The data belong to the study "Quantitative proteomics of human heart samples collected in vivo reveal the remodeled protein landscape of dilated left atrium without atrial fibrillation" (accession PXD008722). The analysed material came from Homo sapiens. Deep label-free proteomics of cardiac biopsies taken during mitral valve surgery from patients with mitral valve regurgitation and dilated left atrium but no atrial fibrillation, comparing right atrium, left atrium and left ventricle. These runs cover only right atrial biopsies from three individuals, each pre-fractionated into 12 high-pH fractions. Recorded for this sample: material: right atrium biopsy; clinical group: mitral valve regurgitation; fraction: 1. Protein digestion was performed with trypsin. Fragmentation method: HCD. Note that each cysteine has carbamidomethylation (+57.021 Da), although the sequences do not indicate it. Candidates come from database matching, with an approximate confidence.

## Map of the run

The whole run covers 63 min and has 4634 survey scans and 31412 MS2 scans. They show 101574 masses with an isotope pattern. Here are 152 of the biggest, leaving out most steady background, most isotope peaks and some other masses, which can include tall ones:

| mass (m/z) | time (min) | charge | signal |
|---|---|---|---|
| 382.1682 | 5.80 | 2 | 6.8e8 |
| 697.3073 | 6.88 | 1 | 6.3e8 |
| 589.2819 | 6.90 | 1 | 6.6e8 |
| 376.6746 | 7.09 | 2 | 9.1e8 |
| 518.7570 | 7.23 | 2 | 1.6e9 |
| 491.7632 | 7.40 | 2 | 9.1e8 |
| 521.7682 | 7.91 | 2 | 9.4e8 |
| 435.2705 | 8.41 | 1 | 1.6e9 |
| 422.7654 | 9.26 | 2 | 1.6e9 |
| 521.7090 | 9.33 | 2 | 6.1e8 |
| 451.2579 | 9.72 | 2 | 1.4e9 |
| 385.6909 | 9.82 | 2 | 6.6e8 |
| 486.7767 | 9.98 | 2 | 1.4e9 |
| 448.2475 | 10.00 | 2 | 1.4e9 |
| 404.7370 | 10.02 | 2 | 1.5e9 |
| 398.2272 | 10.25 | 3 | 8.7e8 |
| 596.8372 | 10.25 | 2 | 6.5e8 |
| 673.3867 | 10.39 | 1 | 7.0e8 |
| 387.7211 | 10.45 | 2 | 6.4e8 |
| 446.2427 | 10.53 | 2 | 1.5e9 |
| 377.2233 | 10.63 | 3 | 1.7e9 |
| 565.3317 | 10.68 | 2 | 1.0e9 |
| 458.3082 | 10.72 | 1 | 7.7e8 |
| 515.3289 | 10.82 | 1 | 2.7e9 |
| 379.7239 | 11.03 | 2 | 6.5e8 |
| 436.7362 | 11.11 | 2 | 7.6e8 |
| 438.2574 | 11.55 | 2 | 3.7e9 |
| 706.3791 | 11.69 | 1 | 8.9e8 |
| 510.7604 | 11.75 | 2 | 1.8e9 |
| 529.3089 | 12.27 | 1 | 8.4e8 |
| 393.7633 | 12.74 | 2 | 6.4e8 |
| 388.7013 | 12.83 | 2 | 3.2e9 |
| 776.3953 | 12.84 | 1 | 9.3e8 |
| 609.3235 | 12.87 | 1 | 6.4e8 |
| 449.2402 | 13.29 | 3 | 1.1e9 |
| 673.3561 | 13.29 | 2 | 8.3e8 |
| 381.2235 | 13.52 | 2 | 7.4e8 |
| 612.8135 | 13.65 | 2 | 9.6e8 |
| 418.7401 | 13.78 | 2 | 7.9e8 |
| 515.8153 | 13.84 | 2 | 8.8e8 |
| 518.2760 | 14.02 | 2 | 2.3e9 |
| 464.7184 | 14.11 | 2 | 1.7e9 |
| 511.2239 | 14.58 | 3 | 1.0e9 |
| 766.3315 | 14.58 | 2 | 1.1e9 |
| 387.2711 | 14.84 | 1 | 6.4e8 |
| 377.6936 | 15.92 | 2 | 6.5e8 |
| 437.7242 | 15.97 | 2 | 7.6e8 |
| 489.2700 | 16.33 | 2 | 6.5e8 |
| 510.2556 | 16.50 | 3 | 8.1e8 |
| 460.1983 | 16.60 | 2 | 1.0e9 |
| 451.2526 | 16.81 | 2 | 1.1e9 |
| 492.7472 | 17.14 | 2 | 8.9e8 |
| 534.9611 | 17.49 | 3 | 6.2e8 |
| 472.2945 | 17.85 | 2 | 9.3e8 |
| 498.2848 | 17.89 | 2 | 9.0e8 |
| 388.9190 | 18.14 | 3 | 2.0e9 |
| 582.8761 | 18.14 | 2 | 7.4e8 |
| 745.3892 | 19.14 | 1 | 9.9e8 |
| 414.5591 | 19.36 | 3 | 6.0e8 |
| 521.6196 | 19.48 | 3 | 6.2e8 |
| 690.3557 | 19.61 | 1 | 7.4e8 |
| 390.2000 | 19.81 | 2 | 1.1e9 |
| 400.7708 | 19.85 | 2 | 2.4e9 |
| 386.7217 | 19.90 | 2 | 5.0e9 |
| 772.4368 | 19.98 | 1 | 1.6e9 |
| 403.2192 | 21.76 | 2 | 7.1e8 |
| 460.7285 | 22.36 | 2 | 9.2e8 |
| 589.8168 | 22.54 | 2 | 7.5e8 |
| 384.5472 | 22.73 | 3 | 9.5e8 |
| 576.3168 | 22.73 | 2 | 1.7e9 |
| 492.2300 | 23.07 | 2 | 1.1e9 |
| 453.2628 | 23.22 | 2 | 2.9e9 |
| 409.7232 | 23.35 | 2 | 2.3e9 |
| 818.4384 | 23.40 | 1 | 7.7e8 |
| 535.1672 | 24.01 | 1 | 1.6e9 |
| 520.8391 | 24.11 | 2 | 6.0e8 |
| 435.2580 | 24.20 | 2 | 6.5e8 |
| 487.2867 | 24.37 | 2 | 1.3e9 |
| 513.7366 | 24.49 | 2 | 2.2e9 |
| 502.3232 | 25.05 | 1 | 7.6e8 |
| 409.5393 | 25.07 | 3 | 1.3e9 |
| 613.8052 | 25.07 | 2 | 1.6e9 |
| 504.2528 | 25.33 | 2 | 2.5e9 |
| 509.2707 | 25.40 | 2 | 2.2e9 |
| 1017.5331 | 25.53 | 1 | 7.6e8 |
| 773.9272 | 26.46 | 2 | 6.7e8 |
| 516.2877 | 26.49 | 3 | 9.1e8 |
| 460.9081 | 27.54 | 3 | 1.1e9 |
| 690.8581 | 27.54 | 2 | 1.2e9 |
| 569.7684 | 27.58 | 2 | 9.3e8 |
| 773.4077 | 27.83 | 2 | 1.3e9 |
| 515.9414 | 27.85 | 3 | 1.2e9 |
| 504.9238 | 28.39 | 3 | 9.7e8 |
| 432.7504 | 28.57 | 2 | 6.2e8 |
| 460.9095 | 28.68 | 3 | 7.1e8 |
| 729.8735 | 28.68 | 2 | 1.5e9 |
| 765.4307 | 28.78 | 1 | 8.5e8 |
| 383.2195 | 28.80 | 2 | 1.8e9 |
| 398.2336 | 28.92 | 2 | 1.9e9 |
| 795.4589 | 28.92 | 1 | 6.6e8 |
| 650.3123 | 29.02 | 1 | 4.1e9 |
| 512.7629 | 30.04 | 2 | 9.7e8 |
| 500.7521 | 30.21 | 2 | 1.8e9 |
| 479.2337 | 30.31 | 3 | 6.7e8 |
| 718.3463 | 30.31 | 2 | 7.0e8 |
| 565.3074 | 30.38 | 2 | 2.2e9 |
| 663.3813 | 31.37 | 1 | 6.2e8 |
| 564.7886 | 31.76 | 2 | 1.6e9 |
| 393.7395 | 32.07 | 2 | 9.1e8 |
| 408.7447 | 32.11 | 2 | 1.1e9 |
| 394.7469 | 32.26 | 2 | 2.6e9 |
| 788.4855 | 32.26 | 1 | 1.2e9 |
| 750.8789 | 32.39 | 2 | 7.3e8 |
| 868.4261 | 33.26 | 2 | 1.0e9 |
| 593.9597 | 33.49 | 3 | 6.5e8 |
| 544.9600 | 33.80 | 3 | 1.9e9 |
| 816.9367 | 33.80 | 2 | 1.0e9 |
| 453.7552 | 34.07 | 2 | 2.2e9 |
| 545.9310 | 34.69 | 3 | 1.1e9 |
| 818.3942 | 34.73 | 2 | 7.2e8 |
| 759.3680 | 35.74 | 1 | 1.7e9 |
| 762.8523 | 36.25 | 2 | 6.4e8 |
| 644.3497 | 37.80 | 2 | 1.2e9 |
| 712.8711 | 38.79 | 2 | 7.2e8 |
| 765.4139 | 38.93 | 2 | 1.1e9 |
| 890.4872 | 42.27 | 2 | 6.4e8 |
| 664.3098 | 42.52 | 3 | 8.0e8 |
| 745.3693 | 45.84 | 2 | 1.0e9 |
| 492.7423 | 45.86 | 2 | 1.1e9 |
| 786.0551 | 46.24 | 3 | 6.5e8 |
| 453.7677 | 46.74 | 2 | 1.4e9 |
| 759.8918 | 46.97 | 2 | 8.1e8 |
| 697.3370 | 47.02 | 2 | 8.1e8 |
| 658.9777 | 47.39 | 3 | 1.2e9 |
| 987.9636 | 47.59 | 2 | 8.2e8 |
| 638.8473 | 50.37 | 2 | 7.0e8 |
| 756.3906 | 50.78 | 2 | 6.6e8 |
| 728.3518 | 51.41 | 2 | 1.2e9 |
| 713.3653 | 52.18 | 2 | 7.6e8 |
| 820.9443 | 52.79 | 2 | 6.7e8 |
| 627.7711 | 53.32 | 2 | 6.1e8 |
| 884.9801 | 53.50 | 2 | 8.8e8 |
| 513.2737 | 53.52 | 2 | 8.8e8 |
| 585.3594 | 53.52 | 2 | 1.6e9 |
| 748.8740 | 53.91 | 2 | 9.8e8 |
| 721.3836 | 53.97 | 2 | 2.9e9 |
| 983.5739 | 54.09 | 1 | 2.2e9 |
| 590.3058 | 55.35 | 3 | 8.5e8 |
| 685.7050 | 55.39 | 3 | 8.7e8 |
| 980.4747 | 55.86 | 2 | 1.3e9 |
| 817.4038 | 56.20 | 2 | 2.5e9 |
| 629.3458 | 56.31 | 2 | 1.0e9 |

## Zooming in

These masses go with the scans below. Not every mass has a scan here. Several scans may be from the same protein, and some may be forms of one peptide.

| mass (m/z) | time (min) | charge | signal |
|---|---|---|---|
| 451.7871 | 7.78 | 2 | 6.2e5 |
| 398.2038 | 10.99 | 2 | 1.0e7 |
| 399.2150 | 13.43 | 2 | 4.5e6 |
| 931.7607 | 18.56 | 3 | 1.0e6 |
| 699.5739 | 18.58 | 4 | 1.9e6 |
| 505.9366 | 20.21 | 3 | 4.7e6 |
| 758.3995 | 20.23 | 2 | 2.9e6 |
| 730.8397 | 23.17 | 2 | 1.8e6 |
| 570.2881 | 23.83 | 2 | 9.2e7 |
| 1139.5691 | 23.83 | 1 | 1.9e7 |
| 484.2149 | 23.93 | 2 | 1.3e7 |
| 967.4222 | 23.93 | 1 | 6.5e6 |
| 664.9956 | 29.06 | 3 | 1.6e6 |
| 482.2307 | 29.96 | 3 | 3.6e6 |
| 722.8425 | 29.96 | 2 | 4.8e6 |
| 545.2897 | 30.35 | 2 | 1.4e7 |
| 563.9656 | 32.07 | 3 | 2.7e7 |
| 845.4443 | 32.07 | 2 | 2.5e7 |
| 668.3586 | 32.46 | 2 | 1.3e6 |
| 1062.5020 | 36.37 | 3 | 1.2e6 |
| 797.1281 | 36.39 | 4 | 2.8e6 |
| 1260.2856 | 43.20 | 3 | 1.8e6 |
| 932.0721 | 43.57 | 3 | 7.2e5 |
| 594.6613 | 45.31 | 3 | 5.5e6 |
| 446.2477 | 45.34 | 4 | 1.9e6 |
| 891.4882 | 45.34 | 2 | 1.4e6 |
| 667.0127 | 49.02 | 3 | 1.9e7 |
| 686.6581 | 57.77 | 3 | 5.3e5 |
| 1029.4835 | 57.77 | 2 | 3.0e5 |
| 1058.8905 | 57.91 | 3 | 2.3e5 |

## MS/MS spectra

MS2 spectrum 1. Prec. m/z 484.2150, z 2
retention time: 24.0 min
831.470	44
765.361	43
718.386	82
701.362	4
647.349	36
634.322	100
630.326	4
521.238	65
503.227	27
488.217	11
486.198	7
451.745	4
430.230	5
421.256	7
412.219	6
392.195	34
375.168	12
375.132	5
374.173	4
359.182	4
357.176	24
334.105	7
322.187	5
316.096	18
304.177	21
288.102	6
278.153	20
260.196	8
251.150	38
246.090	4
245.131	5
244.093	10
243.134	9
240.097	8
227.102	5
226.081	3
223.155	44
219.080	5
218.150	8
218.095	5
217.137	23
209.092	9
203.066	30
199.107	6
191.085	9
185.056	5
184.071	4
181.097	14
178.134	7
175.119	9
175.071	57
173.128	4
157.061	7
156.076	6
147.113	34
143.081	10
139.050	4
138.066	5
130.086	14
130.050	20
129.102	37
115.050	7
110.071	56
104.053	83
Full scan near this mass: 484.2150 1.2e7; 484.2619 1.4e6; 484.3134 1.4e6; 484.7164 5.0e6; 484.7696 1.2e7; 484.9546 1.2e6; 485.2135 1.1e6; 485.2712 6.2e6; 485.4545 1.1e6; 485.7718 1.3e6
Peptide: DSMIENMK
Estimated confidence: 99%
Fragment matches:
831.470	44 none
765.361	43 y6
718.386	82 none
701.362	4 none
647.349	36 none
634.322	100 y5
630.326	4 none
521.238	65 y4
503.227	27 y4-H2O
488.217	11 internal-MIEN
486.198	7 none
451.745	4 none
430.230	5 none
421.256	7 none
412.219	6 none
392.195	34 y3
375.168	12 y3-NH3
375.132	5 internal-ENM
374.173	4 internal-MIE
359.182	4 none
357.176	24 internal-IEN
334.105	7 b3
322.187	5 none
316.096	18 b3-H2O
304.177	21 none
288.102	6 none
278.153	20 y2
260.196	8 none
251.150	38 none
246.090	4 internal-NM
245.131	5 internal-MI
244.093	10 internal-EN
243.134	9 internal-IE
240.097	8 none
227.102	5 none
226.081	3 internal-EN-H2O
223.155	44 none
219.080	5 internal-SM
218.150	8 none
218.095	5 internal-NM-CO
217.137	23 internal-MI-CO
209.092	9 none
203.066	30 b2
199.107	6 none
191.085	9 internal-SM-CO
185.056	5 b2-H2O
184.071	4 none
181.097	14 none
178.134	7 none
175.119	9 none
175.071	57 a2
173.128	4 none
157.061	7 none
156.076	6 none
147.113	34 y1
143.081	10 none
139.050	4 none
138.066	5 none
130.086	14 y1-NH3
130.050	20 none
129.102	37 y1-H2O
115.050	7 none
110.071	56 none
104.053	83 immonium M
Apparently also in the isolation window: HLAPEVFR, charge 2, m/z 484.77; its peaks: y1 175.119, b2 251.150, b3 322.187, y3 421.256, b6 647.349, y6 718.386, y7 831.470

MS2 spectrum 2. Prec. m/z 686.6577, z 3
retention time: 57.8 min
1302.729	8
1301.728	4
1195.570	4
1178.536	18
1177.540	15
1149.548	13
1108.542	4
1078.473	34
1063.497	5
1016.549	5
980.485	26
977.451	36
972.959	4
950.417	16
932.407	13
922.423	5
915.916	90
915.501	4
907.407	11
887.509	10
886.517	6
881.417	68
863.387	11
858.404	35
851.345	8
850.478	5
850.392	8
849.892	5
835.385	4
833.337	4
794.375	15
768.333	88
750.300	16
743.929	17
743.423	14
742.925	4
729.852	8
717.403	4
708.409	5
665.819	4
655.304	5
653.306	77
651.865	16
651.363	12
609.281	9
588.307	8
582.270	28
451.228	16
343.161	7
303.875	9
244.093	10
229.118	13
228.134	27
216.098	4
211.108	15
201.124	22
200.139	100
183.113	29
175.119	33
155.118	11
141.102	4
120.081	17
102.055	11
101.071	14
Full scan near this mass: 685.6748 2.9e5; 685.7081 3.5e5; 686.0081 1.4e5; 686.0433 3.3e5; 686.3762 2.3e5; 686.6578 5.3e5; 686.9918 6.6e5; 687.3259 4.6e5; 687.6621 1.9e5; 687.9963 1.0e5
Peptide: NLDQEQLSQVLDAMFER, carrying a sodium ion in place of a proton (+21.982 Da) at an undetermined site
Estimated confidence: 90%
Fragment matches:
1302.729	8 none
1301.728	4 none
1195.570	4 y10
1178.536	18 b10 M+1
1177.540	15 b10
1149.548	13 a10
1108.542	4 y9
1078.473	34 b9
1063.497	5 none
1016.549	5 none
980.485	26 y8
977.451	36 none
972.959	4 none
950.417	16 b8
932.407	13 b8-H2O
922.423	5 a8
915.916	90 y15(2+)
915.501	4 none
907.407	11 y15-NH3(2+)
887.509	10 none
886.517	6 none
881.417	68 y7
863.387	11 b7
858.404	35 y14(2+)
851.345	8 none
850.478	5 none
850.392	8 y14-NH3(2+) M+1
849.892	5 y14-NH3(2+)
835.385	4 a7
833.337	4 none
794.375	15 y13(2+)
768.333	88 y6
750.300	16 b6
743.929	17 none
743.423	14 none
742.925	4 none
729.852	8 none
717.403	4 none
708.409	5 none
665.819	4 none
655.304	5 none
653.306	77 y5
651.865	16 none
651.363	12 none
609.281	9 none
588.307	8 none
582.270	28 y4
451.228	16 y3
343.161	7 b3
303.875	9 none
244.093	10 internal-DQ
229.118	13 internal-LD
228.134	27 b2
216.098	4 internal-SQ
211.108	15 b2-NH3
201.124	22 internal-LS
200.139	100 a2
183.113	29 internal-LS-H2O
175.119	33 y1
155.118	11 none
141.102	4 none
120.081	17 immonium F
102.055	11 immonium E
101.071	14 immonium Q

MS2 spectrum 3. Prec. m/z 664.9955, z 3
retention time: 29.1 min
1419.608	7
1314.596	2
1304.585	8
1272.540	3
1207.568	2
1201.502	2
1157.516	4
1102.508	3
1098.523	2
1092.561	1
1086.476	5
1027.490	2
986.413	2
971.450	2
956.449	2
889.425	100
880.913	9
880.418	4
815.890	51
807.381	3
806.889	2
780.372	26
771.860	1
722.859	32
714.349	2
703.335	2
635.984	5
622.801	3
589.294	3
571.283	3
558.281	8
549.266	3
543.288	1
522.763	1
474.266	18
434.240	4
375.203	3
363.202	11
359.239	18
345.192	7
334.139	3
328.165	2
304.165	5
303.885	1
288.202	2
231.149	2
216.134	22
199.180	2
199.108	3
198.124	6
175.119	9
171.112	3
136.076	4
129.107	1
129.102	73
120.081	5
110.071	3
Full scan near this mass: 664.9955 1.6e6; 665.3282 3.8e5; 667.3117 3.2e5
Peptide: SKFADLSEAANRNN(deam)DALR
Estimated confidence: 90%
Alternatives: SKFADLSEAANRN(deam)NDALR 5%
The peaks do not settle the modification site.
Fragment matches under the best match:
1419.608	7 none
1314.596	2 y12-NH3
1304.585	8 none
1272.540	3 none
1207.568	2 none
1201.502	2 none
1157.516	4 none
1102.508	3 none
1098.523	2 y10-NH3
1092.561	1 none
1086.476	5 none
1027.490	2 y9-NH3
986.413	2 none
971.450	2 none
956.449	2 y8-NH3
889.425	100 y16(2+)
880.913	9 y16-NH3(2+)
880.418	4 y16-H2O(2+)
815.890	51 y15(2+)
807.381	3 y15-NH3(2+)
806.889	2 y15-H2O(2+)
780.372	26 y14(2+)
771.860	1 y14-NH3(2+)
722.859	32 y13(2+)
714.349	2 y13-NH3(2+)
703.335	2 y6
635.984	5 y17(3+)
622.801	3 y11(2+)
589.294	3 y5
571.283	3 y5-H2O
558.281	8 y10(2+)
549.266	3 b5
543.288	1 none
522.763	1 y9(2+)
474.266	18 y4
434.240	4 b4
375.203	3 none
363.202	11 b3
359.239	18 y3
345.192	7 b3-H2O
334.139	3 internal-FAD
328.165	2 none
304.165	5 none
303.885	1 none
288.202	2 y2
231.149	2 none
216.134	22 b2
199.180	2 none
199.108	3 b2-NH3
198.124	6 b2-H2O
175.119	9 y1
171.112	3 none
136.076	4 none
129.107	1 none
129.102	73 none
120.081	5 immonium F
110.071	3 none

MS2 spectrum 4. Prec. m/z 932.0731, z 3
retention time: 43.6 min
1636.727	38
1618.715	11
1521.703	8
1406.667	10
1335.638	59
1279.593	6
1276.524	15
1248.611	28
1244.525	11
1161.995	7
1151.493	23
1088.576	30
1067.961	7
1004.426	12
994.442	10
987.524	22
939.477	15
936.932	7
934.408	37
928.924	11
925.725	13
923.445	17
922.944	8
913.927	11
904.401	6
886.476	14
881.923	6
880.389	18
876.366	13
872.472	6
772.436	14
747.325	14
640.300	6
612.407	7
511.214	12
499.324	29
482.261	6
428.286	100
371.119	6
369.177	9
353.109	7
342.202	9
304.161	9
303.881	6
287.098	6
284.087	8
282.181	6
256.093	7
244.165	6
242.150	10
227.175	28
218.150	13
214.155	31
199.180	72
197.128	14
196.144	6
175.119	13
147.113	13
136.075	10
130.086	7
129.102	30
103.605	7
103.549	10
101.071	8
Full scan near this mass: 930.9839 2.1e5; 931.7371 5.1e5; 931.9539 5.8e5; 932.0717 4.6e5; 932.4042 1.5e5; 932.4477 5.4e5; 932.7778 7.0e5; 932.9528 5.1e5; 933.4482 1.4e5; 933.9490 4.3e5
Peptide: QIGGDGMM(ox)DITDTYKFQEGQEEER picked at isotope +1
Estimated confidence: 90%
Alternatives: QIGGDGM(ox)MDITDTYKFQEGQEEER picked at isotope +1 5%
The peaks do not settle the modification site.
Fragment matches under the best match:
1636.727	38 none
1618.715	11 none
1521.703	8 none
1406.667	10 none
1335.638	59 none
1279.593	6 y10
1276.524	15 y22(2+)
1248.611	28 none
1244.525	11 y22-CH4SO(2+)
1161.995	7 y19(2+)
1151.493	23 y9
1088.576	30 none
1067.961	7 y17(2+)
1004.426	12 y8
994.442	10 y16(2+)
987.524	22 none
939.477	15 none
936.932	7 y15(2+)
934.408	37 none
928.924	11 none
925.725	13 prec-H2O(3+)
923.445	17 none
922.944	8 none
913.927	11 none
904.401	6 none
886.476	14 none
881.923	6 none
880.389	18 y14(2+)
876.366	13 y7
872.472	6 none
772.436	14 none
747.325	14 y6
640.300	6 y10(2+)
612.407	7 none
511.214	12 b6-NH3
499.324	29 none
482.261	6 none
428.286	100 none
371.119	6 none
369.177	9 none
353.109	7 none
342.202	9 none
304.161	9 y2
303.881	6 none
287.098	6 internal-GGDG
284.087	8 none
282.181	6 none
256.093	7 none
244.165	6 none
242.150	10 b2
227.175	28 none
218.150	13 none
214.155	31 a2
199.180	72 none
197.128	14 none
196.144	6 none
175.119	13 y1
147.113	13 none
136.075	10 immonium Y
130.086	7 none
129.102	30 none
103.605	7 none
103.549	10 none
101.071	8 a1

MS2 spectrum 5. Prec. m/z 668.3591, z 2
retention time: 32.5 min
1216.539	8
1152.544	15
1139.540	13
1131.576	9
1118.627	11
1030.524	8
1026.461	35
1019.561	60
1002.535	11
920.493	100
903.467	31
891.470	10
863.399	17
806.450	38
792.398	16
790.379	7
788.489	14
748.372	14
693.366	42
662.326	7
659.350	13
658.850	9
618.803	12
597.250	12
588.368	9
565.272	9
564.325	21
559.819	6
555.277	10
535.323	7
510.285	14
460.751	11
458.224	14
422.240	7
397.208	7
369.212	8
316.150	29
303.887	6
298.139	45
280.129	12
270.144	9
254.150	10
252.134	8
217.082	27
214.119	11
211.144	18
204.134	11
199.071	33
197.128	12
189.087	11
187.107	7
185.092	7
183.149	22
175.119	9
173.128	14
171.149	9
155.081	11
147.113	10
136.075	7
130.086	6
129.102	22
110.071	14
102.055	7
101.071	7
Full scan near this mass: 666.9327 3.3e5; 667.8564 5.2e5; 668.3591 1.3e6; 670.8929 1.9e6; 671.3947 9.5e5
Peptide: ESVVNLENFRK picked at isotope +1
Estimated confidence: 99%
Fragment matches:
1216.539	8 none
1152.544	15 none
1139.540	13 none
1131.576	9 none
1118.627	11 y9
1030.524	8 none
1026.461	35 none
1019.561	60 y8
1002.535	11 y8-NH3
920.493	100 y7
903.467	31 y7-NH3
891.470	10 none
863.399	17 none
806.450	38 y6
792.398	16 none
790.379	7 none
788.489	14 none
748.372	14 none
693.366	42 y5
662.326	7 none
659.350	13 prec-H2O(2+) M+1
658.850	9 prec-H2O(2+)
618.803	12 none
597.250	12 none
588.368	9 none
565.272	9 none
564.325	21 y4
559.819	6 y9(2+)
555.277	10 none
535.323	7 none
510.285	14 y8(2+)
460.751	11 y7(2+)
458.224	14 none
422.240	7 none
397.208	7 b4-H2O
369.212	8 none
316.150	29 b3
303.887	6 none
298.139	45 b3-H2O
280.129	12 none
270.144	9 none
254.150	10 none
252.134	8 none
217.082	27 b2
214.119	11 internal-VN
211.144	18 none
204.134	11 none
199.071	33 b2-H2O
197.128	12 none
189.087	11 a2
187.107	7 internal-SV
185.092	7 none
183.149	22 none
175.119	9 none
173.128	14 none
171.149	9 none
155.081	11 none
147.113	10 y1
136.075	7 none
130.086	6 y1-NH3
129.102	22 y1-H2O
110.071	14 none
102.055	7 a1
101.071	7 none

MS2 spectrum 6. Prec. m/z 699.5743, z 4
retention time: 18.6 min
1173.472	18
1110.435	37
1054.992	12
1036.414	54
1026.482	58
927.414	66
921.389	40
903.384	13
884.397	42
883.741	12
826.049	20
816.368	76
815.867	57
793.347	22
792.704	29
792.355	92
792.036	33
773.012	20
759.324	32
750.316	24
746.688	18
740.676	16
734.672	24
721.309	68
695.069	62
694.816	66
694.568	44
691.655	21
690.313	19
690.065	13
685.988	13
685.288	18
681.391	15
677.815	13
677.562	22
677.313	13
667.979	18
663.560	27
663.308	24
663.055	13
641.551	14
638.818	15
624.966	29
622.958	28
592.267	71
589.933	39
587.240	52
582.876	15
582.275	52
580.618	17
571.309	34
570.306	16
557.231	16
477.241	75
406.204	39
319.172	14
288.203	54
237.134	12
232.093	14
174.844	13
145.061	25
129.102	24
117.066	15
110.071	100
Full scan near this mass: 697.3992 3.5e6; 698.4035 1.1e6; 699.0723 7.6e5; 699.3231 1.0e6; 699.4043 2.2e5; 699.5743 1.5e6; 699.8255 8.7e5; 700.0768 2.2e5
Peptide: SGSSTHQLEVHIESKHDEAEDASSGR picked at isotope +2
Estimated confidence: 99%
Fragment matches:
1173.472	18 y11
1110.435	37 none
1054.992	12 y19(2+)
1036.414	54 y10
1026.482	58 b10
927.414	66 b9
921.389	40 y9
903.384	13 y9-H2O
884.397	42 y16(2+)
883.741	12 y24(3+)
826.049	20 none
816.368	76 y15(2+) M+1
815.867	57 y15(2+)
793.347	22 none
792.704	29 none
792.355	92 none
792.036	33 y21(3+)
773.012	20 b21(3+)
759.324	32 y14(2+)
750.316	24 y14-H2O(2+)
746.688	18 none
740.676	16 none
734.672	24 b20(3+)
721.309	68 y7
695.069	62 prec-H2O(4+) M+2
694.816	66 prec-H2O(4+) M+1
694.568	44 prec-H2O(4+)
691.655	21 b19(3+)
690.313	19 none
690.065	13 none
685.988	13 none
685.288	18 b7
681.391	15 none
677.815	13 y25(4+) M+2
677.562	22 y25(4+) M+1
677.313	13 y25(4+)
667.979	18 b18(3+)
663.560	27 y24(4+) M+2
663.308	24 y24(4+) M+1
663.055	13 y24(4+)
641.551	14 none
638.818	15 b12(2+)
624.966	29 b17(3+)
622.958	28 y17(3+)
592.267	71 y6
589.933	39 y16(3+)
587.240	52 y11(2+)
582.876	15 none
582.275	52 b11(2+)
580.618	17 none
571.309	34 none
570.306	16 none
557.231	16 b6
477.241	75 y5
406.204	39 y4
319.172	14 y3
288.203	54 none
237.134	12 internal-VH
232.093	14 b3
174.844	13 none
145.061	25 b2
129.102	24 none
117.066	15 a2
110.071	100 immonium H

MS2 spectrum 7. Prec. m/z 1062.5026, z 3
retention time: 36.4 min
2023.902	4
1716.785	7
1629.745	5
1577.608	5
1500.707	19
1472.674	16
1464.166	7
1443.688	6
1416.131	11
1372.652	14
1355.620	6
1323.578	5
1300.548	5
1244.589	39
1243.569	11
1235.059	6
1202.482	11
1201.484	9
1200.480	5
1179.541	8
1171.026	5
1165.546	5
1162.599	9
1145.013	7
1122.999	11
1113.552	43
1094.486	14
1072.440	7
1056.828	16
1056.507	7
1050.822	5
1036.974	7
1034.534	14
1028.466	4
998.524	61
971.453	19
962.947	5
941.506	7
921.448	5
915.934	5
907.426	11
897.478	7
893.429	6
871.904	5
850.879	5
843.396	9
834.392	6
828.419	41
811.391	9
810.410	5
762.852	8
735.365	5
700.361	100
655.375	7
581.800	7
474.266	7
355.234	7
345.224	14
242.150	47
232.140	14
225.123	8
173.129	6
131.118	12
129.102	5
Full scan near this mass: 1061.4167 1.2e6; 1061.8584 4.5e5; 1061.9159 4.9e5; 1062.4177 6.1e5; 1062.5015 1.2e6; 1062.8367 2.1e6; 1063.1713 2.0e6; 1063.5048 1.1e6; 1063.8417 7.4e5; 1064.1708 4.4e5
Peptide: IQLGKDNQHQGSYSEGAQMN(deam)GIQPEEIGR
Estimated confidence: 99%
Fragment matches:
2023.902	4 y19
1716.785	7 y16
1629.745	5 y15
1577.608	5 none
1500.707	19 y14
1472.674	16 y27(2+)
1464.166	7 y27-NH3(2+)
1443.688	6 y13
1416.131	11 y26(2+)
1372.652	14 y12
1355.620	6 y12-NH3
1323.578	5 y24(2+)
1300.548	5 none
1244.589	39 y11
1243.569	11 b23(2+)
1235.059	6 b23-NH3(2+)
1202.482	11 none
1201.484	9 none
1200.480	5 none
1179.541	8 b22(2+)
1171.026	5 b22-NH3(2+)
1165.546	5 none
1162.599	9 b10
1145.013	7 y21(2+)
1122.999	11 b21(2+)
1113.552	43 y10
1094.486	14 b20(2+)
1072.440	7 none
1056.828	16 prec-NH3(3+)
1056.507	7 prec-H2O(3+)
1050.822	5 none
1036.974	7 b19(2+)
1034.534	14 b9
1028.466	4 b19-NH3(2+)
998.524	61 y9
971.453	19 b18(2+)
962.947	5 b18-NH3(2+)
941.506	7 y8
921.448	5 none
915.934	5 none
907.426	11 b17(2+)
897.478	7 b8
893.429	6 none
871.904	5 b16(2+)
850.879	5 none
843.396	9 b15(2+)
834.392	6 b15-H2O(2+)
828.419	41 y7
811.391	9 y7-NH3
810.410	5 y7-H2O
762.852	8 none
735.365	5 b13(2+)
700.361	100 y6
655.375	7 b6
581.800	7 b10(2+)
474.266	7 y4
355.234	7 b3
345.224	14 y3
242.150	47 b2
232.140	14 y2
225.123	8 b2-NH3
173.129	6 none
131.118	12 none
129.102	5 none

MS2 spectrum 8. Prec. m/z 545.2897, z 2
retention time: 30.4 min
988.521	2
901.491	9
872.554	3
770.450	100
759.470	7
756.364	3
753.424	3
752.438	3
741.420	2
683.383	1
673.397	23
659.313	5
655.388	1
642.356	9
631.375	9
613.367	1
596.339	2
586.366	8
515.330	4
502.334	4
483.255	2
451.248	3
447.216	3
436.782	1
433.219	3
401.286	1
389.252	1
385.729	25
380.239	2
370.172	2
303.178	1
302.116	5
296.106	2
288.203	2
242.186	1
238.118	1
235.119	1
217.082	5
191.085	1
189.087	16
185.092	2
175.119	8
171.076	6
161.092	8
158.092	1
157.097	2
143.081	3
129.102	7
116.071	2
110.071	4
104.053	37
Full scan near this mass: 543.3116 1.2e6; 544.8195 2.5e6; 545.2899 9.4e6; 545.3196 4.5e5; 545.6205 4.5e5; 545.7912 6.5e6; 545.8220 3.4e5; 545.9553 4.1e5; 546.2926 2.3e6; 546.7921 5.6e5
Peptide: TSMPSANIIR
Estimated confidence: 99%
Fragment matches:
988.521	2 y9
901.491	9 y8
872.554	3 none
770.450	100 y7
759.470	7 none
756.364	3 none
753.424	3 y7-NH3
752.438	3 y7-H2O
741.420	2 none
683.383	1 none
673.397	23 y6
659.313	5 none
655.388	1 y6-H2O
642.356	9 none
631.375	9 none
613.367	1 none
596.339	2 internal-PSANII
586.366	8 y5
515.330	4 y4
502.334	4 none
483.255	2 internal-PSANI
451.248	3 y8(2+)
447.216	3 none
436.782	1 none
433.219	3 none
401.286	1 y3
389.252	1 none
385.729	25 y7(2+)
380.239	2 none
370.172	2 internal-PSAN
303.178	1 none
302.116	5 b3-H2O
296.106	2 none
288.203	2 y2
242.186	1 none
238.118	1 none
235.119	1 none
217.082	5 none
191.085	1 none
189.087	16 b2
185.092	2 internal-PS
175.119	8 y1
171.076	6 b2-H2O
161.092	8 a2
158.092	1 y1-NH3
157.097	2 internal-PS-CO
143.081	3 none
129.102	7 none
116.071	2 none
110.071	4 none
104.053	37 immonium M
Apparently also in the isolation window: RFPEEPHVPLEQR, charge 3, m/z 545.29; its peaks: y2 303.178, y5 642.356, b5 659.313, y6 741.420, b6 756.364

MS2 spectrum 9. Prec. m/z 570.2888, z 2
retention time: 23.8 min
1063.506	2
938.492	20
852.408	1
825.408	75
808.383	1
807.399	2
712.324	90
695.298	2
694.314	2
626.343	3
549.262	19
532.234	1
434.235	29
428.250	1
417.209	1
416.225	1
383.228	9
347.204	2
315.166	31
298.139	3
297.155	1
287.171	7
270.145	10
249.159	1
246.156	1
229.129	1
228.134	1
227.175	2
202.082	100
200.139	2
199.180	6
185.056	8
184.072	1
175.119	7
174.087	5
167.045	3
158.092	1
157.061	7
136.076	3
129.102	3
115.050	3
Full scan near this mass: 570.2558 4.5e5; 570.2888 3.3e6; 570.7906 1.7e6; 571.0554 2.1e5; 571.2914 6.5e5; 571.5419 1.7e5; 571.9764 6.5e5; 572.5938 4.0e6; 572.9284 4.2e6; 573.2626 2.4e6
Peptide: SNIIYDSTAR
Estimated confidence: 99%
Fragment matches:
1063.506	2 none
938.492	20 y8
852.408	1 none
825.408	75 y7
808.383	1 y7-NH3
807.399	2 y7-H2O
712.324	90 y6
695.298	2 y6-NH3
694.314	2 y6-H2O
626.343	3 none
549.262	19 y5
532.234	1 y5-NH3
434.235	29 y4
428.250	1 b4
417.209	1 y4-NH3
416.225	1 y4-H2O
383.228	9 none
347.204	2 y3
315.166	31 b3
298.139	3 b3-NH3
297.155	1 b3-H2O
287.171	7 a3
270.145	10 none
249.159	1 none
246.156	1 y2
229.129	1 y2-NH3
228.134	1 internal-NI
227.175	2 internal-II
202.082	100 b2
200.139	2 internal-NI-CO
199.180	6 internal-II-CO
185.056	8 b2-NH3
184.072	1 b2-H2O
175.119	7 y1
174.087	5 a2
167.045	3 none
158.092	1 y1-NH3
157.061	7 none
136.076	3 immonium Y
129.102	3 none
115.050	3 none

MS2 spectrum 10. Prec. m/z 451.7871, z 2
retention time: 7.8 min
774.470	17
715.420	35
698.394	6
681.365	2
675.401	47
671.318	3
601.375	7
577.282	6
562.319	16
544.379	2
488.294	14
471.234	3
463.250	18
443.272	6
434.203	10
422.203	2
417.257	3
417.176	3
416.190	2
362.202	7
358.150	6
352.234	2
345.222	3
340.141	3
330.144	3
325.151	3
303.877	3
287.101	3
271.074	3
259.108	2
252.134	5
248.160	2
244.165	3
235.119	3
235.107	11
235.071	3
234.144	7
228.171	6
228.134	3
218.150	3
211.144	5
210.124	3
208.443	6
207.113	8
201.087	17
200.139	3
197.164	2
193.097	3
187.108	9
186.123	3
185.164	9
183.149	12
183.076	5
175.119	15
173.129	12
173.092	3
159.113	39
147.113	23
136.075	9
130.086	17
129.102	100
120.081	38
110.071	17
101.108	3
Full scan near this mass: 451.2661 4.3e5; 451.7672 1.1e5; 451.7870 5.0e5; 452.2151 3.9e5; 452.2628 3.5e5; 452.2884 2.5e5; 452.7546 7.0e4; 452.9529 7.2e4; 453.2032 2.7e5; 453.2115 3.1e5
Peptide: KVIVTGASK
Estimated confidence: 99%
Fragment matches:
774.470	17 y8
715.420	35 none
698.394	6 none
681.365	2 none
675.401	47 y7
671.318	3 none
601.375	7 none
577.282	6 none
562.319	16 y6
544.379	2 none
488.294	14 none
471.234	3 none
463.250	18 y5
443.272	6 prec-NH3(2+)
434.203	10 none
422.203	2 none
417.257	3 none
417.176	3 none
416.190	2 none
362.202	7 y4
358.150	6 none
352.234	2 none
345.222	3 none
340.141	3 none
330.144	3 none
325.151	3 none
303.877	3 none
287.101	3 none
271.074	3 none
259.108	2 none
252.134	5 none
248.160	2 none
244.165	3 none
235.119	3 none
235.107	11 none
235.071	3 none
234.144	7 y2
228.171	6 b2
228.134	3 none
218.150	3 none
211.144	5 b2-NH3
210.124	3 none
208.443	6 none
207.113	8 none
201.087	17 none
200.139	3 none
197.164	2 none
193.097	3 none
187.108	9 none
186.123	3 none
185.164	9 none
183.149	12 none
183.076	5 none
175.119	15 none
173.129	12 none
173.092	3 y4-NH3(2+)
159.113	39 none
147.113	23 y1
136.075	9 none
130.086	17 y1-NH3
129.102	100 y1-H2O
120.081	38 none
110.071	17 none
101.108	3 a1

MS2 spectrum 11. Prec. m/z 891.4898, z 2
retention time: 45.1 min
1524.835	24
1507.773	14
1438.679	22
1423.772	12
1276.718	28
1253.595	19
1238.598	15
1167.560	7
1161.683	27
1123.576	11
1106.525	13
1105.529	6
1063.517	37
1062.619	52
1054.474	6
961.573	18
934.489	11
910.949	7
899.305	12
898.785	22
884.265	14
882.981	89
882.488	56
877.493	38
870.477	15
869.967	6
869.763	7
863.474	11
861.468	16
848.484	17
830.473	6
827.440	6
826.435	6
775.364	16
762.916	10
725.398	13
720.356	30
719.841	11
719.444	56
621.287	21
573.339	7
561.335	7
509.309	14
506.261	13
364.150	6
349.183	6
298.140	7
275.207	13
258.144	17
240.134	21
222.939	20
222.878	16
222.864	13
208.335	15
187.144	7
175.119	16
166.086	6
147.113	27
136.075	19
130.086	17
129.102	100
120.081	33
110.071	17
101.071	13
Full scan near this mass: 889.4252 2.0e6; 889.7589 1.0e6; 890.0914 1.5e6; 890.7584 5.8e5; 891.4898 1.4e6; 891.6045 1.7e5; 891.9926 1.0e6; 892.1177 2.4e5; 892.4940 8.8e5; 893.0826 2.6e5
Peptide: KETFDVTLEPLSFKK
Estimated confidence: 99%
Fragment matches:
1524.835	24 y13
1507.773	14 b13
1438.679	22 none
1423.772	12 y12
1276.718	28 y11
1253.595	19 none
1238.598	15 none
1167.560	7 none
1161.683	27 y10
1123.576	11 none
1106.525	13 none
1105.529	6 none
1063.517	37 b9
1062.619	52 y9
1054.474	6 none
961.573	18 y8
934.489	11 b8
910.949	7 none
899.305	12 none
898.785	22 none
884.265	14 none
882.981	89 prec-NH3(2+)
882.488	56 prec-H2O(2+)
877.493	38 none
870.477	15 none
869.967	6 none
869.763	7 none
863.474	11 none
861.468	16 none
848.484	17 y7
830.473	6 y7-H2O
827.440	6 y14(2+)
826.435	6 none
775.364	16 none
762.916	10 y13(2+)
725.398	13 none
720.356	30 b6
719.841	11 none
719.444	56 y6
621.287	21 b5
573.339	7 internal-PLSFK
561.335	7 none
509.309	14 y4
506.261	13 b4
364.150	6 internal-TFD
349.183	6 none
298.140	7 none
275.207	13 y2
258.144	17 b2
240.134	21 b2-H2O
222.939	20 none
222.878	16 none
222.864	13 none
208.335	15 none
187.144	7 none
175.119	16 none
166.086	6 none
147.113	27 y1
136.075	19 none
130.086	17 y1-NH3
129.102	100 y1-H2O
120.081	33 immonium F
110.071	17 none
101.071	13 none

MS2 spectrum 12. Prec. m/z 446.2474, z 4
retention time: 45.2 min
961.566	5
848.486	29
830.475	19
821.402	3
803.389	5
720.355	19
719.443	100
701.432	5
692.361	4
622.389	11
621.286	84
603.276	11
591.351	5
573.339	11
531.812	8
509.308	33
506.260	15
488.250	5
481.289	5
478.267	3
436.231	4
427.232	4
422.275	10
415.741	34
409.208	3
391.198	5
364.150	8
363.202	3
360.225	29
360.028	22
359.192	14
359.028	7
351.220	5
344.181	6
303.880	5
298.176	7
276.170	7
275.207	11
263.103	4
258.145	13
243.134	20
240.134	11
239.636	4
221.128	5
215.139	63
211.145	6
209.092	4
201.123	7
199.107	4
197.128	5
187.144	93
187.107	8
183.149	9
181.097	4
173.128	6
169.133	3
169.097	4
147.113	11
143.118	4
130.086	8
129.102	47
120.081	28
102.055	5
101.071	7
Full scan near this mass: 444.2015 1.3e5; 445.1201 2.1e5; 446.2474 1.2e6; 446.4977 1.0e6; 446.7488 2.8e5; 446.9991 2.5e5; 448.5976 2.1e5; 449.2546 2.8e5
The same neutral mass as scan 11, at another charge and at about the same time. The peaks in common include scan 11's b5, b6, y1, y2, y4, y6, y7 and y8.
Peptide: KETFDVTLEPLSFKK
Estimated confidence: 99%
Fragment matches:
961.566	5 y8
848.486	29 y7
830.475	19 y7-H2O
821.402	3 b7
803.389	5 b7-H2O
720.355	19 b6
719.443	100 y6
701.432	5 y6-H2O
692.361	4 a6
622.389	11 y5
621.286	84 b5
603.276	11 b5-H2O
591.351	5 none
573.339	11 internal-PLSFK
531.812	8 y9(2+)
509.308	33 y4
506.260	15 b4
488.250	5 b4-H2O
481.289	5 y8(2+)
478.267	3 a4
436.231	4 none
427.232	4 none
422.275	10 y3
415.741	34 y7-H2O(2+)
409.208	3 none
391.198	5 none
364.150	8 internal-TFD
363.202	3 internal-SFK
360.225	29 y6(2+)
360.028	22 none
359.192	14 b3
359.028	7 none
351.220	5 y6-H2O(2+)
344.181	6 internal-TLE
303.880	5 none
298.176	7 internal-PLS
276.170	7 internal-FK
275.207	11 y2
263.103	4 internal-FD
258.145	13 b2
243.134	20 internal-LE
240.134	11 b2-H2O
239.636	4 none
221.128	5 none
215.139	63 internal-TL
211.145	6 internal-PL
209.092	4 none
201.123	7 internal-VT
199.107	4 none
197.128	5 internal-TL-H2O
187.144	93 internal-TL-CO
187.107	8 none
183.149	9 internal-PL-CO
181.097	4 none
173.128	6 internal-VT-CO
169.133	3 none
169.097	4 none
147.113	11 y1
143.118	4 none
130.086	8 y1-NH3
129.102	47 y1-H2O
120.081	28 immonium F
102.055	5 immonium E
101.071	7 none

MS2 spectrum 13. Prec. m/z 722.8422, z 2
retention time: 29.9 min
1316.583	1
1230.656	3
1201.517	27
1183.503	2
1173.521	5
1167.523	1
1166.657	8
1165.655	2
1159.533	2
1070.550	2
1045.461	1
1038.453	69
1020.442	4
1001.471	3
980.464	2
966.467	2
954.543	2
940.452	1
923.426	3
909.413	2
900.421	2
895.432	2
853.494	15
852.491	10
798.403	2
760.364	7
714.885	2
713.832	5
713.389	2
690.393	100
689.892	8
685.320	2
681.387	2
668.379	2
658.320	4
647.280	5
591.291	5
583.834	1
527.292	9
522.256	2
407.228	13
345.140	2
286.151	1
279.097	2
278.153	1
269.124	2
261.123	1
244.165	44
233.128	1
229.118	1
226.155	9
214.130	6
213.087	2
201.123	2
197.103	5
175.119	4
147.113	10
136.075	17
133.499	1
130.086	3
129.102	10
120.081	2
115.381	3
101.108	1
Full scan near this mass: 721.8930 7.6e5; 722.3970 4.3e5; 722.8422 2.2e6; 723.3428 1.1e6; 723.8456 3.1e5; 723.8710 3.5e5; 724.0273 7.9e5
Peptide: ERMTELYDYPK
Estimated confidence: 99%
Fragment matches:
1316.583	1 none
1230.656	3 none
1201.517	27 b9
1183.503	2 b9-H2O
1173.521	5 a9
1167.523	1 none
1166.657	8 none
1165.655	2 none
1159.533	2 y9
1070.550	2 none
1045.461	1 none
1038.453	69 b8
1020.442	4 b8-H2O
1001.471	3 none
980.464	2 none
966.467	2 none
954.543	2 none
940.452	1 none
923.426	3 b7
909.413	2 none
900.421	2 none
895.432	2 a7
853.494	15 none
852.491	10 none
798.403	2 y6
760.364	7 b6
714.885	2 none
713.832	5 prec-H2O(2+)
713.389	2 none
690.393	100 none
689.892	8 none
685.320	2 y5
681.387	2 none
668.379	2 none
658.320	4 y10(2+)
647.280	5 b5
591.291	5 none
583.834	1 none
527.292	9 none
522.256	2 y4
407.228	13 y3
345.140	2 none
286.151	1 b2
279.097	2 internal-YD
278.153	1 none
269.124	2 b2-NH3
261.123	1 internal-YP
244.165	44 y2
233.128	1 internal-YP-CO
229.118	1 none
226.155	9 y2-H2O
214.130	6 none
213.087	2 none
201.123	2 none
197.103	5 none
175.119	4 none
147.113	10 y1
136.075	17 immonium Y
133.499	1 none
130.086	3 y1-NH3
129.102	10 y1-H2O
120.081	2 none
115.381	3 none
101.108	1 immonium K

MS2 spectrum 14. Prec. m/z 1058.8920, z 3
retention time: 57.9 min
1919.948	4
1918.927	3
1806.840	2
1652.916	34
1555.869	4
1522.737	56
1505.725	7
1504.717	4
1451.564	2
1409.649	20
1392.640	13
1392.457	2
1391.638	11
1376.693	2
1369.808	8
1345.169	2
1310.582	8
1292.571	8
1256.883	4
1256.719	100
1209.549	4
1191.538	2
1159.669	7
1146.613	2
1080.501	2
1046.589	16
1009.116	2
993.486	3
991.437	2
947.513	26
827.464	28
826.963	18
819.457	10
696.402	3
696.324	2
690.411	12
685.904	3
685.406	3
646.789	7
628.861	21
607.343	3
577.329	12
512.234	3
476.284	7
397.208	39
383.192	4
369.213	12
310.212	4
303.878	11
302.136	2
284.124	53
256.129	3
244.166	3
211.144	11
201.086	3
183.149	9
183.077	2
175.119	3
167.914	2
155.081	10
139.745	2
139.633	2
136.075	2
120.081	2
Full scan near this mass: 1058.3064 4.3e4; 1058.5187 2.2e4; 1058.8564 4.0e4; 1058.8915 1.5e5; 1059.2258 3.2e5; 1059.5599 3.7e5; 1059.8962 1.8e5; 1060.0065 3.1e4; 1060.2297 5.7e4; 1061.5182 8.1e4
Peptide: EATVEDLGQHETVIPGELPLVQELTSTLR
Estimated confidence: 99%
Fragment matches:
1919.948	4 none
1918.927	3 b18
1806.840	2 none
1652.916	34 y15
1555.869	4 y14
1522.737	56 b14
1505.725	7 b14-NH3
1504.717	4 b14-H2O
1451.564	2 none
1409.649	20 b13
1392.640	13 b13-NH3
1392.457	2 none
1391.638	11 b13-H2O
1376.693	2 none
1369.808	8 y12
1345.169	2 none
1310.582	8 b12
1292.571	8 b12-H2O
1256.883	4 none
1256.719	100 y11
1209.549	4 b11
1191.538	2 b11-H2O
1159.669	7 y10
1146.613	2 none
1080.501	2 b10
1046.589	16 y9
1009.116	2 none
993.486	3 none
991.437	2 none
947.513	26 y8
827.464	28 y15(2+) M+1
826.963	18 y15(2+)
819.457	10 y7
696.402	3 none
696.324	2 b13-H2O(2+)
690.411	12 y6
685.904	3 y12(2+) M+1
685.406	3 y12(2+)
646.789	7 b12-H2O(2+)
628.861	21 y11(2+)
607.343	3 internal-PGELPL
577.329	12 y5
512.234	3 b5-H2O
476.284	7 y4
397.208	39 internal-IPGE
383.192	4 b4-H2O
369.213	12 none
310.212	4 internal-VIP
303.878	11 none
302.136	2 b3
284.124	53 b3-H2O
256.129	3 none
244.166	3 none
211.144	11 internal-IP
201.086	3 b2
183.149	9 internal-IP-CO
183.077	2 b2-H2O
175.119	3 y1
167.914	2 none
155.081	10 internal-PG
139.745	2 none
139.633	2 none
136.075	2 none
120.081	2 none

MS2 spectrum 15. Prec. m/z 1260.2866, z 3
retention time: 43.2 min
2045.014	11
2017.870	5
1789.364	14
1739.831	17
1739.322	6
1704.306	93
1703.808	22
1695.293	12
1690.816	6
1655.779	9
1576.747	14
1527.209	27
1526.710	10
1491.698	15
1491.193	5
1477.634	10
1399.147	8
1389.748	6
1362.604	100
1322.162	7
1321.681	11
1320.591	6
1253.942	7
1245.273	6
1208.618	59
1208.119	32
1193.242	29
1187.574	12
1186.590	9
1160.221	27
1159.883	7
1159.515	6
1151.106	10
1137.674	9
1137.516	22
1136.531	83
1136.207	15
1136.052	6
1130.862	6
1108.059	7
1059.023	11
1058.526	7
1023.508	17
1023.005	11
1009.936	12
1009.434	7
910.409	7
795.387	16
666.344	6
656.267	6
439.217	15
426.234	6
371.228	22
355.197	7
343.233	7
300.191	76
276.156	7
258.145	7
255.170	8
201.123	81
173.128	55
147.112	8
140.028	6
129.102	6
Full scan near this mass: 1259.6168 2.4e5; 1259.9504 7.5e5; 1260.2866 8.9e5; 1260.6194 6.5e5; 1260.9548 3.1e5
Peptide: TVVAPSAVAGKRPPEPTTPWQEDPEPEDENLYEK picked at isotope +2
Estimated confidence: 75%
Alternatives: TVVAPSAVAGKRPPEPTTPWQ(deam)EDPEPEDENLYEK picked at isotope +1 15%
The extra dalton could be deamidation or an isotope peak.
Fragment matches under the best match:
2045.014	11 none
2017.870	5 y16
1789.364	14 none
1739.831	17 y31(2+) M+1
1739.322	6 y31(2+)
1704.306	93 y30(2+) M+1
1703.808	22 y30(2+)
1695.293	12 y30-NH3(2+)
1690.816	6 none
1655.779	9 none
1576.747	14 none
1527.209	27 y26(2+) M+1
1526.710	10 y26(2+)
1491.698	15 y25(2+) M+1
1491.193	5 y25(2+)
1477.634	10 y12
1399.147	8 none
1389.748	6 none
1362.604	100 y11
1322.162	7 none
1321.681	11 none
1320.591	6 y22(2+)
1253.942	7 prec-NH3(3+)
1245.273	6 none
1208.618	59 b23(2+) M+1
1208.119	32 b23(2+)
1193.242	29 none
1187.574	12 none
1186.590	9 none
1160.221	27 y31(3+) M+1
1159.883	7 y31(3+)
1159.515	6 none
1151.106	10 none
1137.674	9 b12
1137.516	22 none
1136.531	83 none
1136.207	15 none
1136.052	6 none
1130.862	6 none
1108.059	7 none
1059.023	11 none
1058.526	7 none
1023.508	17 none
1023.005	11 none
1009.936	12 y16(2+) M+1
1009.434	7 y16(2+)
910.409	7 y7
795.387	16 y6
666.344	6 y5
656.267	6 internal-PWQED
439.217	15 y3
426.234	6 internal-PSAVA
371.228	22 b4
355.197	7 internal-VAPS
343.233	7 a4
300.191	76 b3
276.156	7 y2
258.145	7 y2-H2O
255.170	8 none
201.123	81 b2
173.128	55 a2
147.112	8 y1
140.028	6 none
129.102	6 y1-H2O

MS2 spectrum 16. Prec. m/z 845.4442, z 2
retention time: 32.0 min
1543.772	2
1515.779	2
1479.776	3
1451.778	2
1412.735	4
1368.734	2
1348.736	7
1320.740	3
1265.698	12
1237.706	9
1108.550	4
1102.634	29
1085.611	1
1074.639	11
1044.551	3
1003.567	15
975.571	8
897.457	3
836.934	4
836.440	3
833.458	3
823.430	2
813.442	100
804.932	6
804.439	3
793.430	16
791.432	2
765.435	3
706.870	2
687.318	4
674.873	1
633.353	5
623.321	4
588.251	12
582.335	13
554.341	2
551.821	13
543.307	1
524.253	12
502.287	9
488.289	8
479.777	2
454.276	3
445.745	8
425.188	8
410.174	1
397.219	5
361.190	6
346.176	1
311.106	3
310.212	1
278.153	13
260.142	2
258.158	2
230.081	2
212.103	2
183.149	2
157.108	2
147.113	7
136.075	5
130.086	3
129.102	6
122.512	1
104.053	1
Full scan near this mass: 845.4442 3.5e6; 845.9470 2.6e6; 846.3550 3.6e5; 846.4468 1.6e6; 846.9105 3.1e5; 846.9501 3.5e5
Peptide: RTPVQPNPIVYM(ox)MK
Estimated confidence: 99%
Fragment matches:
1543.772	2 b13
1515.779	2 y13-H2O
1479.776	3 b13-CH4SO
1451.778	2 none
1412.735	4 b12
1368.734	2 y12-CH4SO
1348.736	7 b12-CH4SO
1320.740	3 none
1265.698	12 b11
1237.706	9 a11
1108.550	4 y9
1102.634	29 b10
1085.611	1 b10-NH3
1074.639	11 a10
1044.551	3 y9-CH4SO
1003.567	15 b9
975.571	8 a9
897.457	3 y7
836.934	4 prec-NH3(2+)
836.440	3 prec-H2O(2+)
833.458	3 y7-CH4SO
823.430	2 none
813.442	100 prec-CH4SO(2+)
804.932	6 none
804.439	3 none
793.430	16 b7
791.432	2 none
765.435	3 a7
706.870	2 b12(2+)
687.318	4 y5
674.873	1 none
633.353	5 b11(2+)
623.321	4 y5-CH4SO
588.251	12 y4
582.335	13 b5
554.341	2 a5
551.821	13 b10(2+)
543.307	1 b10-NH3(2+)
524.253	12 y4-CH4SO
502.287	9 b9(2+)
488.289	8 none
479.777	2 none
454.276	3 b4
445.745	8 b8(2+)
425.188	8 y3
410.174	1 internal-VYM(ox)
397.219	5 b7(2+)
361.190	6 y3-CH4SO
346.176	1 none
311.106	3 internal-YM(ox)
310.212	1 internal-PIV
278.153	13 y2
260.142	2 y2-H2O
258.158	2 b2
230.081	2 none
212.103	2 internal-PN
183.149	2 none
157.108	2 none
147.113	7 y1
136.075	5 immonium Y
130.086	3 y1-NH3
129.102	6 y1-H2O
122.512	1 none
104.053	1 immonium M

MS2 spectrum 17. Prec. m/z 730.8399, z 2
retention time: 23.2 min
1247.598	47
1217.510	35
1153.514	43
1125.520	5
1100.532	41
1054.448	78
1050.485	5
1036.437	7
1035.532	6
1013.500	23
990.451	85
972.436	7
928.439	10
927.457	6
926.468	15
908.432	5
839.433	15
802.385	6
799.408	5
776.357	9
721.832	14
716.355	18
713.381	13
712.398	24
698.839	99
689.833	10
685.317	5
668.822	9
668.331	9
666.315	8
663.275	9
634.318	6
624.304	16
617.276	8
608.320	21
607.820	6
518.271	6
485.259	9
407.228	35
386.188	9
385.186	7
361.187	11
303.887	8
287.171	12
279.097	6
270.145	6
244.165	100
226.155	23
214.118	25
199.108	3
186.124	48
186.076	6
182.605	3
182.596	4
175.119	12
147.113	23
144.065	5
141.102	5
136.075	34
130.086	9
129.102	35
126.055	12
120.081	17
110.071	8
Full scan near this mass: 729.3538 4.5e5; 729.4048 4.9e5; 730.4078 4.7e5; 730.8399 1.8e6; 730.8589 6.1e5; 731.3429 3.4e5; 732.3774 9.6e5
Against scan 13, this peptide measures about 16.00 Da heavier. Shared peaks include scan 13's y1, y2, y3 and y5. Moved by the same mass, divided by the ion's charge: scan 13's b5 to 663.275, b6 to 776.357, b8 to 1054.448, b9 to 1217.510, y10(2+) to 666.315.
Peptide: ERM(ox)TELYDYPK
Estimated confidence: 99%
Fragment matches:
1247.598	47 none
1217.510	35 b9
1153.514	43 b9-CH4SO
1125.520	5 none
1100.532	41 none
1054.448	78 b8
1050.485	5 none
1036.437	7 b8-H2O
1035.532	6 none
1013.500	23 none
990.451	85 b8-CH4SO
972.436	7 none
928.439	10 none
927.457	6 none
926.468	15 none
908.432	5 none
839.433	15 none
802.385	6 none
799.408	5 none
776.357	9 b6
721.832	14 prec-H2O(2+)
716.355	18 none
713.381	13 none
712.398	24 none
698.839	99 prec-CH4SO(2+)
689.833	10 none
685.317	5 y5
668.822	9 none
668.331	9 none
666.315	8 y10(2+)
663.275	9 b5
634.318	6 y10-CH4SO(2+)
624.304	16 none
617.276	8 none
608.320	21 none
607.820	6 none
518.271	6 none
485.259	9 none
407.228	35 y3
386.188	9 none
385.186	7 none
361.187	11 none
303.887	8 none
287.171	12 none
279.097	6 none
270.145	6 none
244.165	100 y2
226.155	23 y2-H2O
214.118	25 none
199.108	3 none
186.124	48 none
186.076	6 none
182.605	3 none
182.596	4 none
175.119	12 none
147.113	23 y1
144.065	5 none
141.102	5 none
136.075	34 immonium Y
130.086	9 y1-NH3
129.102	35 y1-H2O
126.055	12 none
120.081	17 none
110.071	8 none

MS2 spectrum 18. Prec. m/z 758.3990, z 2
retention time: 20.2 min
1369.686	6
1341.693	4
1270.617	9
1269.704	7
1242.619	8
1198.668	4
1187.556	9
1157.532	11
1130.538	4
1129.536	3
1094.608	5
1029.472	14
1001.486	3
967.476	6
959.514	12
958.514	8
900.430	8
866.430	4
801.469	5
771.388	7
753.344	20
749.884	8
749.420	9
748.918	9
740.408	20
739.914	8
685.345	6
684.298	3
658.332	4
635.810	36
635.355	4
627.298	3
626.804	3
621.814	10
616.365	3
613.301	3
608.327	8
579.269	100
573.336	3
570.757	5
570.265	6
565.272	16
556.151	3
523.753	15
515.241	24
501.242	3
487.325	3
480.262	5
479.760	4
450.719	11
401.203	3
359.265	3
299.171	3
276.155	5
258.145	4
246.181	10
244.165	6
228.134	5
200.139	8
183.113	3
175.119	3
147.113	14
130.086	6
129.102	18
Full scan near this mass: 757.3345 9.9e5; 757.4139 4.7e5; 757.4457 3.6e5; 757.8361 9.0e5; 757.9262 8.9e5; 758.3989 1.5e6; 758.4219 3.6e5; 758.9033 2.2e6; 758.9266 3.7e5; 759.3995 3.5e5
Peptide: RNISHYEEQLVK
Estimated confidence: 99%
Fragment matches:
1369.686	6 b11
1341.693	4 a11
1270.617	9 b10
1269.704	7 none
1242.619	8 a10
1198.668	4 none
1187.556	9 none
1157.532	11 b9
1130.538	4 a9 M+1
1129.536	3 a9
1094.608	5 none
1029.472	14 b8
1001.486	3 none
967.476	6 none
959.514	12 none
958.514	8 none
900.430	8 b7
866.430	4 none
801.469	5 none
771.388	7 b6
753.344	20 none
749.884	8 prec-NH3(2+)
749.420	9 none
748.918	9 none
740.408	20 none
739.914	8 none
685.345	6 b11(2+)
684.298	3 none
658.332	4 none
635.810	36 b10(2+)
635.355	4 none
627.298	3 b10-NH3(2+)
626.804	3 b10-H2O(2+)
621.814	10 none
616.365	3 y5
613.301	3 none
608.327	8 b5
579.269	100 b9(2+)
573.336	3 none
570.757	5 b9-NH3(2+)
570.265	6 b9-H2O(2+)
565.272	16 none
556.151	3 none
523.753	15 none
515.241	24 b8(2+)
501.242	3 internal-ISHY
487.325	3 y4
480.262	5 none
479.760	4 none
450.719	11 b7(2+)
401.203	3 none
359.265	3 y3
299.171	3 none
276.155	5 none
258.145	4 none
246.181	10 y2
244.165	6 none
228.134	5 internal-NI
200.139	8 internal-NI-CO
183.113	3 none
175.119	3 none
147.113	14 y1
130.086	6 y1-NH3
129.102	18 y1-H2O

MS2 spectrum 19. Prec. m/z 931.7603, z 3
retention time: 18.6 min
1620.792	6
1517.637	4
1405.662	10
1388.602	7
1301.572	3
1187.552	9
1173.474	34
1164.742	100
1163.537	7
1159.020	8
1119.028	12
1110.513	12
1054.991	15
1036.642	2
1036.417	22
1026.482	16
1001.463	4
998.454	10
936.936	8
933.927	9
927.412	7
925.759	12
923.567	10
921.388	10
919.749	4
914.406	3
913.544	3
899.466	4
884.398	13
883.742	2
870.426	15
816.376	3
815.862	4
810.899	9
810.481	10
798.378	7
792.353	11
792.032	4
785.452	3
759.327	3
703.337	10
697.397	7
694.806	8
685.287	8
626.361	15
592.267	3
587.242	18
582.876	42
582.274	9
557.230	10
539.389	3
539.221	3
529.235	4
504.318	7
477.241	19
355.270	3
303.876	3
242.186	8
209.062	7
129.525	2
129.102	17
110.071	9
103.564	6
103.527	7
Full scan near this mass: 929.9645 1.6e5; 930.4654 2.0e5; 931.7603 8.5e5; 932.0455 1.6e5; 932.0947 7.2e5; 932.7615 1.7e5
Peptide: SGSSTHQLEVHIESKHDEAEDASSGR
Estimated confidence: 99%
Fragment matches:
1620.792	6 b15
1517.637	4 y14
1405.662	10 b13
1388.602	7 y13
1301.572	3 y12
1187.552	9 y21(2+)
1173.474	34 y11
1164.742	100 none
1163.537	7 b11
1159.020	8 b21(2+)
1119.028	12 y20(2+)
1110.513	12 y20-NH3(2+)
1054.991	15 y19(2+)
1036.642	2 none
1036.417	22 y10
1026.482	16 b10
1001.463	4 b18(2+)
998.454	10 y18(2+)
936.936	8 b17(2+)
933.927	9 y17(2+)
927.412	7 b9
925.759	12 prec-H2O(3+)
923.567	10 none
921.388	10 y9
919.749	4 none
914.406	3 none
913.544	3 none
899.466	4 none
884.398	13 y16(2+)
883.742	2 y24(3+)
870.426	15 b16-H2O(2+)
816.376	3 none
815.862	4 y15(2+)
810.899	9 b15(2+)
810.481	10 none
798.378	7 b8
792.353	11 y8
792.032	4 none
785.452	3 none
759.327	3 y14(2+)
703.337	10 b13(2+)
697.397	7 none
694.806	8 y13(2+)
685.287	8 b7
626.361	15 none
592.267	3 y6
587.242	18 y11(2+)
582.876	42 none
582.274	9 b11(2+)
557.230	10 b6
539.389	3 none
539.221	3 b6-H2O
529.235	4 a6
504.318	7 none
477.241	19 y5
355.270	3 none
303.876	3 none
242.186	8 none
209.062	7 none
129.525	2 none
129.102	17 none
110.071	9 immonium H
103.564	6 none
103.527	7 none

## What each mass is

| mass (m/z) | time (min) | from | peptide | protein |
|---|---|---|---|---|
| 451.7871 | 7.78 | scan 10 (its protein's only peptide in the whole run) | KVIVTGASK | HSD11B1 (rests on one peptide) |
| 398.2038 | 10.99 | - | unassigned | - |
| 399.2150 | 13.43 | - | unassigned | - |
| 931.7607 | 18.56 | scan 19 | SGSSTHQLEVHIESKHDEAEDASSGR | BMP10 |
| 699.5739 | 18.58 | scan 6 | SGSSTHQLEVHIESKHDEAEDASSGR picked at isotope +2 | BMP10 |
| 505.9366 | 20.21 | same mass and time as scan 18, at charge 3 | RNISHYEEQLVK | PRKAR2A |
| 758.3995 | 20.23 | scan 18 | RNISHYEEQLVK | PRKAR2A |
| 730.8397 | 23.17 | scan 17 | ERM(ox)TELYDYPK | PREP |
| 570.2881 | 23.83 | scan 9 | SNIIYDSTAR | BMP10 |
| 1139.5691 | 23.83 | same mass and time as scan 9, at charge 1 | SNIIYDSTAR | BMP10 |
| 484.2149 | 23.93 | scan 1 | DSMIENMK | USO1 |
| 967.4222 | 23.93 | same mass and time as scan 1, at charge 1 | DSMIENMK | USO1 |
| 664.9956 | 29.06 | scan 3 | SKFADLSEAANRNN(deam)DALR (site uncertain) | VIM |
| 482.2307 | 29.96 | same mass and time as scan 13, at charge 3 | ERMTELYDYPK | PREP |
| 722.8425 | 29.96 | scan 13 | ERMTELYDYPK | PREP |
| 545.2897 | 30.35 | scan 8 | TSMPSANIIR | BMP10 |
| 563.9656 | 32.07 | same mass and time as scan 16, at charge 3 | RTPVQPNPIVYM(ox)MK | NDUFB10 |
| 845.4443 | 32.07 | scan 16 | RTPVQPNPIVYM(ox)MK | NDUFB10 |
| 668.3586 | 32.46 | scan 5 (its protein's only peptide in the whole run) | ESVVNLENFRK picked at isotope +1 | DAPK2 (rests on one peptide) |
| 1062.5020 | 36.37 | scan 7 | IQLGKDNQHQGSYSEGAQMN(deam)GIQPEEIGR | USO1 |
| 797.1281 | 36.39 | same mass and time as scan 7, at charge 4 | IQLGKDNQHQGSYSEGAQMN(deam)GIQPEEIGR | USO1 |
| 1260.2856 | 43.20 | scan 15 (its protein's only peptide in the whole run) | TVVAPSAVAGKRPPEPTTPWQEDPEPEDENLYEK picked at isotope +2 (uncertain) | NDUFB11 (rests on one peptide) |
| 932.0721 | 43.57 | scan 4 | QIGGDGMM(ox)DITDTYKFQEGQEEER picked at isotope +1 (site uncertain) | F13A1 |
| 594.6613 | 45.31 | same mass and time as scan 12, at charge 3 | KETFDVTLEPLSFKK | F13A1 |
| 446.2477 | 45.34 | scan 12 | KETFDVTLEPLSFKK | F13A1 |
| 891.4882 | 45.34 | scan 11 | KETFDVTLEPLSFKK | F13A1 |
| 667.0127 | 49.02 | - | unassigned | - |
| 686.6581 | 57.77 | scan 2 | NLDQEQLSQVLDAMFER + a sodium ion in place of a proton (+21.982 Da) (site open) | PRKAR2A |
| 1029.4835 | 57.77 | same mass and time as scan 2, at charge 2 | NLDQEQLSQVLDAMFER with a sodium ion in place of a proton (+21.982 Da) (unlocalised) | PRKAR2A |
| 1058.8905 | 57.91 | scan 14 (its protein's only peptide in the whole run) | EATVEDLGQHETVIPGELPLVQELTSTLR | DOCK5 (rests on one peptide) |

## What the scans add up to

- Scans 1 and 7: 2 peptides of General vesicular transport factor p115 (USO1, O60763). These scans cover residues 706-734 and 757-764 of its 962 residues.
- Scans 2 and 18: 2 peptides of cAMP-dependent protein kinase type II-alpha regulatory subunit (PRKAR2A, P13861). These scans cover residues 142-158 and 380-391 of its 404 residues.
- Scans 4, 11 and 12: 2 peptides of Coagulation factor XIII A chain (F13A1, P00488). These scans cover residues 469-492 and 571-585 of its 732 residues.
- Scans 6, 8, 9 and 19: 3 peptides of Bone morphogenetic protein 10 (BMP10, O95393). These scans cover residues 97-106, 213-238 and 304-313 of its 424 residues.